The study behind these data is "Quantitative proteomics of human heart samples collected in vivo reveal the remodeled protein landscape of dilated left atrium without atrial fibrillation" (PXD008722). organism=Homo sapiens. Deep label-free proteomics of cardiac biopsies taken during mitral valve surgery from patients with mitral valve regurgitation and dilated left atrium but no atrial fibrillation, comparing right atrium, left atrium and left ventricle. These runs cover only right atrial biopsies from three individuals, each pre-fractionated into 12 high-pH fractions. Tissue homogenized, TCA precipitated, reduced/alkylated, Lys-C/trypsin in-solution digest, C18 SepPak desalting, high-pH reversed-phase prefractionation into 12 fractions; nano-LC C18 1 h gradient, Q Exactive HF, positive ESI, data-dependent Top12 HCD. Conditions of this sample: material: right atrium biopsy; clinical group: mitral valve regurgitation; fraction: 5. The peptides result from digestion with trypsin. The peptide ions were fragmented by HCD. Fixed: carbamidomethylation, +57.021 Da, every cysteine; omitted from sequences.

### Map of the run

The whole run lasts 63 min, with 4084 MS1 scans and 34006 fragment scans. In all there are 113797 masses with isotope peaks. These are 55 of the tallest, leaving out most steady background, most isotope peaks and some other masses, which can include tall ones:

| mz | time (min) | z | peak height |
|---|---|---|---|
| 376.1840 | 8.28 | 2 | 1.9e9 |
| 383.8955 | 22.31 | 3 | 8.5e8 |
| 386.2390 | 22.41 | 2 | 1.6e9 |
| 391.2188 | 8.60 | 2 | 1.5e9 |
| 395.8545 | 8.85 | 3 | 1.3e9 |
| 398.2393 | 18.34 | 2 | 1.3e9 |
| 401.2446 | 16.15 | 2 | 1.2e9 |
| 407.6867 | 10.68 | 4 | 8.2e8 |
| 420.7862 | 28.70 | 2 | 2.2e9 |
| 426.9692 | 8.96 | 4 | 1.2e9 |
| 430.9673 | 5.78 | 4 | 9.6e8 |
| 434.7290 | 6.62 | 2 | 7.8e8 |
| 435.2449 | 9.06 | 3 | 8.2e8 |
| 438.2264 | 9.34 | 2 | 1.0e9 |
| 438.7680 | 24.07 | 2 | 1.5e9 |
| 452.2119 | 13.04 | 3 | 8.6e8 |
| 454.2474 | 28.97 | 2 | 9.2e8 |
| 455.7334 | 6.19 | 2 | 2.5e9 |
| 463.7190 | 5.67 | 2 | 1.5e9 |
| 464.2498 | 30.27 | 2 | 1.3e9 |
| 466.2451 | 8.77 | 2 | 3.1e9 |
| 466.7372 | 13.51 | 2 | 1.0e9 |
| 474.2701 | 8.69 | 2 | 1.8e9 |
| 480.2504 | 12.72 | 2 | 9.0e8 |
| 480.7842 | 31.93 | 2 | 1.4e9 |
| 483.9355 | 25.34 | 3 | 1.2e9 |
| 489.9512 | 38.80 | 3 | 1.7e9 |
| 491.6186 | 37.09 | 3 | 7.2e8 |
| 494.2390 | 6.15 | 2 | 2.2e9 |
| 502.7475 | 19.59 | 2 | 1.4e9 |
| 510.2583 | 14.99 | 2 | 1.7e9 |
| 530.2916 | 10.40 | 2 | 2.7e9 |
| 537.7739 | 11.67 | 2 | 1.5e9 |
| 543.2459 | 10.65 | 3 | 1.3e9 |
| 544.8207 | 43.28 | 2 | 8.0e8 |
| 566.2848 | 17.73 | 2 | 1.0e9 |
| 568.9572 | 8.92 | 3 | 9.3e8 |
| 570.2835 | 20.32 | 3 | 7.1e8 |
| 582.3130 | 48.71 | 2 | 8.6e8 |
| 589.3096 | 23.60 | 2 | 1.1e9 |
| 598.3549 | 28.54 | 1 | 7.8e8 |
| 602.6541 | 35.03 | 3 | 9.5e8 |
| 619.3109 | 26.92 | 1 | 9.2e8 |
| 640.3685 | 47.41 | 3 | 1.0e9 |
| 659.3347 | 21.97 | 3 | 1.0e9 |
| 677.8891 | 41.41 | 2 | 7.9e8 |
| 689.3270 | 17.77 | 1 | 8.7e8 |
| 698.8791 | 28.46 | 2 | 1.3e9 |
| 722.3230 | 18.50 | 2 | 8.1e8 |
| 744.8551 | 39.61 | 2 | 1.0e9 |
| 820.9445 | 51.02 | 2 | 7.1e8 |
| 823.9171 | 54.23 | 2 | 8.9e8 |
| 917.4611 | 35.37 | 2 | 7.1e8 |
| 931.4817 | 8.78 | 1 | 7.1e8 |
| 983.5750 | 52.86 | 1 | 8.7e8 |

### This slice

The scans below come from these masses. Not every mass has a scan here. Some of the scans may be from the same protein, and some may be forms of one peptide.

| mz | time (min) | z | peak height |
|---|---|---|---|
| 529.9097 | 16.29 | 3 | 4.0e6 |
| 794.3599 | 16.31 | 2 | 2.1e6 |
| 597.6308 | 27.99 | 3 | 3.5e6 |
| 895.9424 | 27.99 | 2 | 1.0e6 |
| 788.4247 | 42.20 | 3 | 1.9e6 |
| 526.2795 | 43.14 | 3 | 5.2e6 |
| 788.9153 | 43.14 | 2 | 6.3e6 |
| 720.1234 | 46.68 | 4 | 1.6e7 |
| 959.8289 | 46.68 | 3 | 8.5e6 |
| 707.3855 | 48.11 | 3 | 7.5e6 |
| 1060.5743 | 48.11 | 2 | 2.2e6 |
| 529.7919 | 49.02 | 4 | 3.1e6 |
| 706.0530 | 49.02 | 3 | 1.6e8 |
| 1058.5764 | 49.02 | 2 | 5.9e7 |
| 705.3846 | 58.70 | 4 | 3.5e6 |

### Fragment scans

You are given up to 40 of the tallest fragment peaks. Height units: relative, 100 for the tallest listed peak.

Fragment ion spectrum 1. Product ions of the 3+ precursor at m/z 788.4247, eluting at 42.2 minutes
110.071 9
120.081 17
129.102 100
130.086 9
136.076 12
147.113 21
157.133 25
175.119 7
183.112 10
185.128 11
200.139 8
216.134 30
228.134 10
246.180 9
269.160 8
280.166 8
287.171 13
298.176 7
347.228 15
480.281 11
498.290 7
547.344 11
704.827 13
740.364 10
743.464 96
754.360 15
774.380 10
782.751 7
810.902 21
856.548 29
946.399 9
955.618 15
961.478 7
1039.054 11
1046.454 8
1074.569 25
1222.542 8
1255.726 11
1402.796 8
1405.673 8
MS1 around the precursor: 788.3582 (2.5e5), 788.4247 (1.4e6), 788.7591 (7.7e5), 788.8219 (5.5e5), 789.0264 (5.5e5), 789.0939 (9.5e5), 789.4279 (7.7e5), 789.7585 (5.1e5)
Rank 1: SKAAW(diox)EAGKFGNEVIPVTVTVK 85%
Source protein: Acetyl-CoA acetyltransferase, mitochondrial (ACAT1, P24752)
Interpreted peaks:
110.071 9 none
120.081 17 imm. F
129.102 100 y1-H2O
130.086 9 y1-NH3
136.076 12 none
147.113 21 y1
157.133 25 none
175.119 7 none
183.112 10 none
185.128 11 none
200.139 8 KA internal
216.134 30 b2
228.134 10 none
246.180 9 y2
269.160 8 b3-H2O
280.166 8 PVT-H2O internal
287.171 13 b3
298.176 7 PVT internal
347.228 15 y3
480.281 11 none
498.290 7 PVTVT internal
547.344 11 y5
704.827 13 b13++
740.364 10 none
743.464 96 y7
754.360 15 b14++
774.380 10 none
782.751 7 prec-NH3+++
810.902 21 b15++
856.548 29 y8
946.399 9 none
955.618 15 y9
961.478 7 b9
1039.054 11 y19++
1046.454 8 none
1074.569 25 y20++
1222.542 8 none
1255.726 11 y12
1402.796 8 y13
1405.673 8 none

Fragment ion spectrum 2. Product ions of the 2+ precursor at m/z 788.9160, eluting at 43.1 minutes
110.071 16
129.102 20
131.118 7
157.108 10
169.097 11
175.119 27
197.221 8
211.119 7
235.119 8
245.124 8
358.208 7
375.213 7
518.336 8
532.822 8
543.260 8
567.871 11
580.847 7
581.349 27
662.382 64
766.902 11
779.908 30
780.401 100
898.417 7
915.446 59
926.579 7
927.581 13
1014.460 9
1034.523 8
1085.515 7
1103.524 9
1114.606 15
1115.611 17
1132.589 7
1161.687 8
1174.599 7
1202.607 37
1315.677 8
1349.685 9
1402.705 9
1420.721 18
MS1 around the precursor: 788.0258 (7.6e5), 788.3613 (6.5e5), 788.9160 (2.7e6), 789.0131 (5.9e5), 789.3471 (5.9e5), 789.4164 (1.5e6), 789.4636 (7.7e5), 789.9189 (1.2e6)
Rank 1: RAFPAWADTSVLSR 99%
Source protein: Methylmalonate-semialdehyde/malonate-semialdehyde dehydrogenase [acylating], mitochondrial (ALDH6A1, Q02252)
Interpreted peaks:
110.071 16 none
129.102 20 none
131.118 7 none
157.108 10 y1-H2O
169.097 11 PA internal
175.119 27 y1
197.221 8 none
211.119 7 b2-NH3
235.119 8 none
245.124 8 y2-NH3
358.208 7 y3-NH3
375.213 7 b3
518.336 8 none
532.822 8 none
543.260 8 b10-H2O++
567.871 11 none
580.847 7 none
581.349 27 none
662.382 64 y6
766.902 11 none
779.908 30 prec-H2O++
780.401 100 prec-NH3++
898.417 7 b8-NH3
915.446 59 b8
926.579 7 none
927.581 13 none
1014.460 9 none
1034.523 8 y9
1085.515 7 b10-H2O
1103.524 9 b10
1114.606 15 none
1115.611 17 none
1132.589 7 none
1161.687 8 none
1174.599 7 none
1202.607 37 none
1315.677 8 b12
1349.685 9 y12
1402.705 9 b13
1420.721 18 y13

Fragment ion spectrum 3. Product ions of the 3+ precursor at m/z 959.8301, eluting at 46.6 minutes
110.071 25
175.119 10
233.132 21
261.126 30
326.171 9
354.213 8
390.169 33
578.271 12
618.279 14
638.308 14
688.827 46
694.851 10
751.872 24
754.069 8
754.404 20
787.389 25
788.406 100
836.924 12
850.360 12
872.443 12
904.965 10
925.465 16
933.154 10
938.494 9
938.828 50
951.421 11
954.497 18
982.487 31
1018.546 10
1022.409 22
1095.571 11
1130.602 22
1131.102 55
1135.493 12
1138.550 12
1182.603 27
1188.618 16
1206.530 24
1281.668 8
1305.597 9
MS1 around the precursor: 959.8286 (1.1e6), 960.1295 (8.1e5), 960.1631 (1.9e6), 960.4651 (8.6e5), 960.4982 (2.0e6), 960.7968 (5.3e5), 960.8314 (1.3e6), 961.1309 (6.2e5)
Rank 1: M(ox)LEIDPQKVNINGGAVSLGHPIGMSGAR 90%
Source protein: Acetyl-CoA acetyltransferase, mitochondrial (ACAT1, P24752)
Interpreted peaks:
110.071 25 imm. H
175.119 10 y1
233.132 21 a2
261.126 30 b2
326.171 9 b3-CH4SO
354.213 8 PQK internal
390.169 33 b3
578.271 12 y6
618.279 14 b5
638.308 14 none
688.827 46 none
694.851 10 none
751.872 24 none
754.069 8 none
754.404 20 none
787.389 25 none
788.406 100 y8
836.924 12 none
850.360 12 none
872.443 12 none
904.965 10 none
925.465 16 y9
933.154 10 none
938.494 9 prec-CH4SO+++
938.828 50 none
951.421 11 none
954.497 18 none
982.487 31 y10
1018.546 10 none
1022.409 22 none
1095.571 11 y11
1130.602 22 y23++
1131.102 55 y23++ iso1
1135.493 12 none
1138.550 12 none
1182.603 27 y12
1188.618 16 none
1206.530 24 none
1281.668 8 y13
1305.597 9 none
Probably co-isolated: SSTSPDRIFFHLNAVALGDGGHYTCR [z=3] - 850.360 (y7), 1022.409 (y9), 1135.493 (y10), 1138.550 (b10), 1206.530 (y11), 1305.597 (y12)

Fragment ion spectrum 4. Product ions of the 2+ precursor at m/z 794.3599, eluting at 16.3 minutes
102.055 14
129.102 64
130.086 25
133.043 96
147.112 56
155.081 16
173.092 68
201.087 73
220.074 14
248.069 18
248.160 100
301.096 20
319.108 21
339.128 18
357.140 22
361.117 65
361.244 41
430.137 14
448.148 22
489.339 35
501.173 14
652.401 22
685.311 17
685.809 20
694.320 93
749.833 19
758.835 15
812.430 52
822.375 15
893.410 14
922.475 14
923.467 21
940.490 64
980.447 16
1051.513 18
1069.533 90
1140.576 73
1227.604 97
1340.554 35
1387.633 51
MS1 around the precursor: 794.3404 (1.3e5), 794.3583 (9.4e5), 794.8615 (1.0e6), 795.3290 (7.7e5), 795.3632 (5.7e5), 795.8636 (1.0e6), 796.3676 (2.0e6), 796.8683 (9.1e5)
Rank 1: AECSAEQCYKITK 99%
Source protein: NADP-dependent malic enzyme (ME1, P48163)
Interpreted peaks:
102.055 14 imm. E
129.102 64 y1-H2O
130.086 25 y1-NH3
133.043 96 imm. C(cam)
147.112 56 y1
155.081 16 none
173.092 68 a2
201.087 73 b2
220.074 14 CS-CO internal
248.069 18 CS internal
248.160 100 y2
301.096 20 CSA-H2O internal
319.108 21 CSA internal
339.128 18 none
357.140 22 none
361.117 65 b3
361.244 41 y3
430.137 14 b4-H2O
448.148 22 b4
489.339 35 y4
501.173 14 b5-H2O
652.401 22 y5
685.311 17 y11-H2O++
685.809 20 y11-NH3++
694.320 93 y11++
749.833 19 y12-H2O++
758.835 15 y12++
812.430 52 y6
822.375 15 none
893.410 14 none
922.475 14 y7-H2O
923.467 21 y7-NH3
940.490 64 y7
980.447 16 none
1051.513 18 y8-H2O
1069.533 90 y8
1140.576 73 y9
1227.604 97 y10
1340.554 35 b11
1387.633 51 y11

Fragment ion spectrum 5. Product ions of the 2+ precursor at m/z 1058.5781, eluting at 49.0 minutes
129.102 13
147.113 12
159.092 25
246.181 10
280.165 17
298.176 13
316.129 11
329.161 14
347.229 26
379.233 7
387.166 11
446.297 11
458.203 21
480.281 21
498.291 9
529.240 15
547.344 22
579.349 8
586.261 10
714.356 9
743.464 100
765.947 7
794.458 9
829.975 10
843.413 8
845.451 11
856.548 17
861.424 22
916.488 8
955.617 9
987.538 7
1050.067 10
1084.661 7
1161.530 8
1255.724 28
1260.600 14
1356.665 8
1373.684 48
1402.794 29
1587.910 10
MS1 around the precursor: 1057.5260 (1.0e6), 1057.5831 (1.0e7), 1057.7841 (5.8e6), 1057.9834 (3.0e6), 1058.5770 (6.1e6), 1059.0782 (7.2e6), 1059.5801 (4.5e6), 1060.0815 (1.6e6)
Compared with scan 1, this peptide measures about 247.11 Da lighter. The peaks in common include scan 1's y2, y3, y5, y7, y8, y9, y12 and y13. Moved by the same mass: that scan's b9 to 714.356 (b7 here).
Rank 1: AAWEAGKFGNEVIPVTVTVK 99%
Source protein: Acetyl-CoA acetyltransferase, mitochondrial (ACAT1, P24752)
Interpreted peaks:
129.102 13 y1-H2O
147.113 12 y1
159.092 25 imm. W
246.181 10 y2
280.165 17 PVT-H2O internal
298.176 13 PVT internal
316.129 11 WE internal
329.161 14 b3
347.229 26 y3
379.233 7 none
387.166 11 AWE internal
446.297 11 y4
458.203 21 b4
480.281 21 none
498.291 9 PVTVT internal
529.240 15 b5
547.344 22 y5
579.349 8 none
586.261 10 b6
714.356 9 b7
743.464 100 y7
765.947 7 y14++
794.458 9 y15++
829.975 10 y16++
843.413 8 b8-H2O
845.451 11 none
856.548 17 y8
861.424 22 b8
916.488 8 none
955.617 9 y9
987.538 7 y18++
1050.067 10 prec-NH3++
1084.661 7 y10
1161.530 8 b11
1255.724 28 y12
1260.600 14 b12
1356.665 8 b13-NH3
1373.684 48 b13
1402.794 29 y13
1587.910 10 y15

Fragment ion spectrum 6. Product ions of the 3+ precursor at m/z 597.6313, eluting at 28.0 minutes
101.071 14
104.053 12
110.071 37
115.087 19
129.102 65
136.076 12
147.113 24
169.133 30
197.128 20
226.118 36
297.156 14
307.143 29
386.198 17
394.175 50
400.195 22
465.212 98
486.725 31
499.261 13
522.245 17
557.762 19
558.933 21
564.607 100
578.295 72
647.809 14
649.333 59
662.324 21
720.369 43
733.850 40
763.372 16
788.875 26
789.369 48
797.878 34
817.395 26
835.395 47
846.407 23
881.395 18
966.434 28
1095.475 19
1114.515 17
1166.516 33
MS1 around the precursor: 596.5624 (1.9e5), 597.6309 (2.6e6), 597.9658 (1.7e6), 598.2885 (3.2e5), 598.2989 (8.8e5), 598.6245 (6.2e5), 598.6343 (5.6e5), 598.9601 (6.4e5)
Rank 1: VPQATKAEMDAAIASCK 99%
Source protein: Methylmalonate-semialdehyde/malonate-semialdehyde dehydrogenase [acylating], mitochondrial (ALDH6A1, Q02252)
Interpreted peaks:
101.071 14 imm. Q
104.053 12 imm. M
110.071 37 none
115.087 19 none
129.102 65 y1-H2O
136.076 12 none
147.113 24 y1
169.133 30 a2
197.128 20 b2
226.118 36 PQ internal
297.156 14 PQA internal
307.143 29 y2
386.198 17 none
394.175 50 y3
400.195 22 none
465.212 98 y4
486.725 31 none
499.261 13 none
522.245 17 none
557.762 19 none
558.933 21 none
564.607 100 y16+++
578.295 72 y5
647.809 14 y12++
649.333 59 y6
662.324 21 none
720.369 43 y7
733.850 40 y14++
763.372 16 none
788.875 26 y15-H2O++
789.369 48 y15-NH3++
797.878 34 y15++
817.395 26 none
835.395 47 y8
846.407 23 y16++
881.395 18 none
966.434 28 y9
1095.475 19 y10
1114.515 17 none
1166.516 33 y11

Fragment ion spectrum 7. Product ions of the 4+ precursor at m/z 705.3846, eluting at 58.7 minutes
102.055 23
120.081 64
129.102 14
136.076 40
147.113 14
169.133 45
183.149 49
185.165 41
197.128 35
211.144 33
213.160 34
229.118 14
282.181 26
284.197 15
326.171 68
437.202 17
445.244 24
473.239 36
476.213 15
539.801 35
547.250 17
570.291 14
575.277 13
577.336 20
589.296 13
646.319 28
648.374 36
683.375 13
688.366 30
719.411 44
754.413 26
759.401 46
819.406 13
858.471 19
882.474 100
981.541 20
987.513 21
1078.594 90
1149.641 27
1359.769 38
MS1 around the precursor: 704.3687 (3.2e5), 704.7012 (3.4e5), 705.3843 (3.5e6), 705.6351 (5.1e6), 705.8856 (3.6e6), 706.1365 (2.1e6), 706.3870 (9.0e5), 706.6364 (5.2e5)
Rank 1: IVAFADAAVEPIDFPIAPVYAASMVLK 99%
Source protein: Acetyl-CoA acetyltransferase, mitochondrial (ACAT1, P24752)
Interpreted peaks:
102.055 23 imm. E
120.081 64 imm. F
129.102 14 y1-H2O
136.076 40 imm. Y
147.113 14 y1
169.133 45 PV-CO internal
183.149 49 PI-CO internal
185.165 41 a2
197.128 35 PV internal
211.144 33 PI internal
213.160 34 b2
229.118 14 VE internal
282.181 26 PIA internal
284.197 15 b3
326.171 68 VEP internal
437.202 17 none
445.244 24 none
473.239 36 PIDF internal
476.213 15 none
539.801 35 y10++
547.250 17 none
570.291 14 PIDFP internal
575.277 13 none
577.336 20 y5
589.296 13 PVYAAS internal
646.319 28 none
648.374 36 y6
683.375 13 PIDFPI internal
688.366 30 b7
719.411 44 y7
754.413 26 none
759.401 46 b8
819.406 13 none
858.471 19 b9
882.474 100 y8
981.541 20 y9
987.513 21 b10
1078.594 90 y10
1149.641 27 y11
1359.769 38 y13

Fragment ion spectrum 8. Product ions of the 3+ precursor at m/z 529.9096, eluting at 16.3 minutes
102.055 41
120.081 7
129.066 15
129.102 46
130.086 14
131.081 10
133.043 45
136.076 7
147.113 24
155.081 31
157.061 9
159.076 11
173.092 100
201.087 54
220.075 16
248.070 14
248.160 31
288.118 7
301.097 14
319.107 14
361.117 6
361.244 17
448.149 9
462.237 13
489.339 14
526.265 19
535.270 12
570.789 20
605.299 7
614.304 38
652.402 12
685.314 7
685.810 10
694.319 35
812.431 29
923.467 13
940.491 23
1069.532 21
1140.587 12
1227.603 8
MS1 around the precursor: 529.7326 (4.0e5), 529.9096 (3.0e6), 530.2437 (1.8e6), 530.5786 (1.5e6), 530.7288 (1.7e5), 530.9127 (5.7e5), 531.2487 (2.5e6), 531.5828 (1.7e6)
The same neutral mass as scan 4, in a different charge state and at about the same time. Recurring here: that scan's y3, y4, y5, y6, y7, y8, y10 and y11++.
Rank 1: AECSAEQCYKITK 99%
Source protein: NADP-dependent malic enzyme (ME1, P48163)
Interpreted peaks:
102.055 41 imm. E
120.081 7 none
129.066 15 none
129.102 46 y1-H2O
130.086 14 y1-NH3
131.081 10 SA-CO internal
133.043 45 imm. C(cam)
136.076 7 imm. Y
147.113 24 y1
155.081 31 none
157.061 9 none
159.076 11 SA internal
173.092 100 a2
201.087 54 b2
220.075 16 CS-CO internal
248.070 14 CS internal
248.160 31 y2
288.118 7 SAE internal
301.097 14 CSA-H2O internal
319.107 14 CSA internal
361.117 6 b3
361.244 17 y3
448.149 9 b4
462.237 13 y7-NH3++
489.339 14 y4
526.265 19 y8-H2O++
535.270 12 y8++
570.789 20 y9++
605.299 7 y10-H2O++
614.304 38 y10++
652.402 12 y5
685.314 7 y11-H2O++
685.810 10 y11-NH3++
694.319 35 y11++
812.431 29 y6
923.467 13 y7-NH3
940.491 23 y7
1069.532 21 y8
1140.587 12 none
1227.603 8 y10

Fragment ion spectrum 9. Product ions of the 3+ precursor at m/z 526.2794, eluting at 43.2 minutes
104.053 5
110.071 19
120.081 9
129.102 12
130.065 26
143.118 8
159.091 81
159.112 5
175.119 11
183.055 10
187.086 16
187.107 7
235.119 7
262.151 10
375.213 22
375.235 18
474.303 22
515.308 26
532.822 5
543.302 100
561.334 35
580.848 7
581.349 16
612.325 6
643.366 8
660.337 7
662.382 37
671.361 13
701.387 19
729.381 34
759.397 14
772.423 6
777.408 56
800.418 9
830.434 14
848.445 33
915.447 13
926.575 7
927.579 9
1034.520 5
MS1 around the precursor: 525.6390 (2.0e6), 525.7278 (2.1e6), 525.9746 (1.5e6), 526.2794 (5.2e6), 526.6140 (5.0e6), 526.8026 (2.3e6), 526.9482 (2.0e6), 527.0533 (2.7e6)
Same neutral mass as scan 2, at another charge and at about the same time. Recurring here: that scan's b3, b8, y1, y6 and y9.
Rank 1: RAFPAWADTSVLSR 99%
Source protein: Methylmalonate-semialdehyde/malonate-semialdehyde dehydrogenase [acylating], mitochondrial (ALDH6A1, Q02252)
Interpreted peaks:
104.053 5 none
110.071 19 none
120.081 9 imm. F
129.102 12 none
130.065 26 none
143.118 8 none
159.091 81 imm. W
159.112 5 SV-CO internal
175.119 11 y1
183.055 10 none
187.086 16 none
187.107 7 SV internal
235.119 7 none
262.151 10 y2
375.213 22 b3
375.235 18 y3
474.303 22 y4
515.308 26 a5
532.822 5 none
543.302 100 b5
561.334 35 y5
580.848 7 none
581.349 16 none
612.325 6 none
643.366 8 none
660.337 7 none
662.382 37 y6
671.361 13 none
701.387 19 a6
729.381 34 b6
759.397 14 y7-H2O
772.423 6 a7
777.408 56 y7
800.418 9 b7
830.434 14 y8-H2O
848.445 33 y8
915.447 13 b8
926.575 7 none
927.579 9 none
1034.520 5 y9

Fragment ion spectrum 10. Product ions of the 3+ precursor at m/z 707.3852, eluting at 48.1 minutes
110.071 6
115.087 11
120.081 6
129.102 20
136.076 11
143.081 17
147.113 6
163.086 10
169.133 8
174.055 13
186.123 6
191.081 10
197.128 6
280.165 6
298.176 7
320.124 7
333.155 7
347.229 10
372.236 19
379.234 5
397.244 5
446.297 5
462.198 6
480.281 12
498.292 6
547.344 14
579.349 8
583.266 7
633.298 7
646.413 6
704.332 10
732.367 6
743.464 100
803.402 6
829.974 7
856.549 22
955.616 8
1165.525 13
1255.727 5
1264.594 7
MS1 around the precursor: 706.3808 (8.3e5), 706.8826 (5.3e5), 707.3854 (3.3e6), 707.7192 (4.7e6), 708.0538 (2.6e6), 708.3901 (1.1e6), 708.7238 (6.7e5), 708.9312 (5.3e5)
Compared with scan 5, this peptide measures about 3.99 Da heavier. The peaks in common include that scan's y3, y4, y5, y7, y8, y9, y12 and y16++. Moved by the same mass: that scan's b3 to 333.155, b4 to 462.198, b11 to 1165.525, b12 to 1264.594.
Rank 1: AAW(kyn)EAGKFGNEVIPVTVTVK 90%
Source protein: Acetyl-CoA acetyltransferase, mitochondrial (ACAT1, P24752)
Interpreted peaks:
110.071 6 none
115.087 11 a2
120.081 6 imm. F
129.102 20 y1-H2O
136.076 11 none
143.081 17 b2
147.113 6 y1
163.086 10 none
169.133 8 PV-CO internal
174.055 13 none
186.123 6 GK internal
191.081 10 none
197.128 6 PV internal
280.165 6 PVT-H2O internal
298.176 7 PVT internal
320.124 7 W(kyn)E internal
333.155 7 b3
347.229 10 y3
372.236 19 y7++
379.234 5 none
397.244 5 PVTV internal
446.297 5 y4
462.198 6 b4
480.281 12 none
498.292 6 PVTVT internal
547.344 14 y5
579.349 8 none
583.266 7 b11++
633.298 7 none
646.413 6 y6
704.332 10 none
732.367 6 none
743.464 100 y7
803.402 6 none
829.974 7 y16++
856.549 22 y8
955.616 8 y9
1165.525 13 b11
1255.727 5 y12
1264.594 7 b12

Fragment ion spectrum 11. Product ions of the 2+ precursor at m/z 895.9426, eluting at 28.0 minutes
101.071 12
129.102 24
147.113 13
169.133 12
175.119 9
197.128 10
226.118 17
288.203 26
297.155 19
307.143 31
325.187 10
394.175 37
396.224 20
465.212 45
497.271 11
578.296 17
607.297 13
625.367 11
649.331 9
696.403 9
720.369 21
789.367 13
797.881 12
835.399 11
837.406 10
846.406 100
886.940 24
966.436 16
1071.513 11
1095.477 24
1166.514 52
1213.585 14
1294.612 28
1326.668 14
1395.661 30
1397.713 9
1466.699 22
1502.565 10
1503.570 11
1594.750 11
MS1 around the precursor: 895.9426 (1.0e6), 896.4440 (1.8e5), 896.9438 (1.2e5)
Same neutral mass as scan 6, at another charge and at about the same time. Recurring here: scan 6's y6, y7, y8, y9, y10, y11, y15++ and y16++.
Rank 1: VPQATKAEMDAAIASCK 99%
Source protein: Methylmalonate-semialdehyde/malonate-semialdehyde dehydrogenase [acylating], mitochondrial (ALDH6A1, Q02252)
Interpreted peaks:
101.071 12 imm. Q
129.102 24 y1-H2O
147.113 13 y1
169.133 12 a2
175.119 9 none
197.128 10 b2
226.118 17 PQ internal
288.203 26 none
297.155 19 PQA internal
307.143 31 y2
325.187 10 b3
394.175 37 y3
396.224 20 b4
465.212 45 y4
497.271 11 b5
578.296 17 y5
607.297 13 b12++
625.367 11 b6
649.331 9 y6
696.403 9 b7
720.369 21 y7
789.367 13 y15-NH3++
797.881 12 y15++
835.399 11 y8
837.406 10 y16-H2O++
846.406 100 y16++
886.940 24 prec-H2O++
966.436 16 y9
1071.513 11 b10
1095.477 24 y10
1166.514 52 y11
1213.585 14 b12
1294.612 28 y12
1326.668 14 b13
1395.661 30 y13
1397.713 9 b14
1466.699 22 y14
1502.565 10 none
1503.570 11 none
1594.750 11 y15

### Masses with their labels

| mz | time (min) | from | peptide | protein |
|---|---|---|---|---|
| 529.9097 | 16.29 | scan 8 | AECSAEQCYKITK | ME1 |
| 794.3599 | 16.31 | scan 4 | AECSAEQCYKITK | ME1 |
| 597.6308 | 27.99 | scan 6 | VPQATKAEMDAAIASCK | ALDH6A1 |
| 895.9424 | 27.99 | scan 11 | VPQATKAEMDAAIASCK | ALDH6A1 |
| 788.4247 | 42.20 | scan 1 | SKAAW(diox)EAGKFGNEVIPVTVTVK | ACAT1 |
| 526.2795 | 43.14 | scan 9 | RAFPAWADTSVLSR | ALDH6A1 |
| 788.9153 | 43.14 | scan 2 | RAFPAWADTSVLSR | ALDH6A1 |
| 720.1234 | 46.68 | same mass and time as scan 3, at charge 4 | M(ox)LEIDPQKVNINGGAVSLGHPIGMSGAR | ACAT1 |
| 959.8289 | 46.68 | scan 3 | M(ox)LEIDPQKVNINGGAVSLGHPIGMSGAR | ACAT1 |
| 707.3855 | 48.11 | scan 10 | AAW(kyn)EAGKFGNEVIPVTVTVK | ACAT1 |
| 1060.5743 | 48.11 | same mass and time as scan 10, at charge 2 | AAW(kyn)EAGKFGNEVIPVTVTVK | ACAT1 |
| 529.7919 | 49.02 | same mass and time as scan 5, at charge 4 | AAWEAGKFGNEVIPVTVTVK | ACAT1 |
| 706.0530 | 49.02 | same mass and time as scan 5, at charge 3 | AAWEAGKFGNEVIPVTVTVK | ACAT1 |
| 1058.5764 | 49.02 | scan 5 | AAWEAGKFGNEVIPVTVTVK | ACAT1 |
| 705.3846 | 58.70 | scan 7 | IVAFADAAVEPIDFPIAPVYAASMVLK | ACAT1 |

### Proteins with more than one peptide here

- Scans 1, 3, 5, 7 and 10: 4 peptides of Acetyl-CoA acetyltransferase, mitochondrial (ACAT1, P24752). These scans cover residues 222-243, 312-338 and 366-393 of its 427 residues.
- Scans 2, 6, 9 and 11: 2 peptides of Methylmalonate-semialdehyde/malonate-semialdehyde dehydrogenase [acylating], mitochondrial (ALDH6A1, Q02252). These scans cover residues 71-101 of its 535 residues.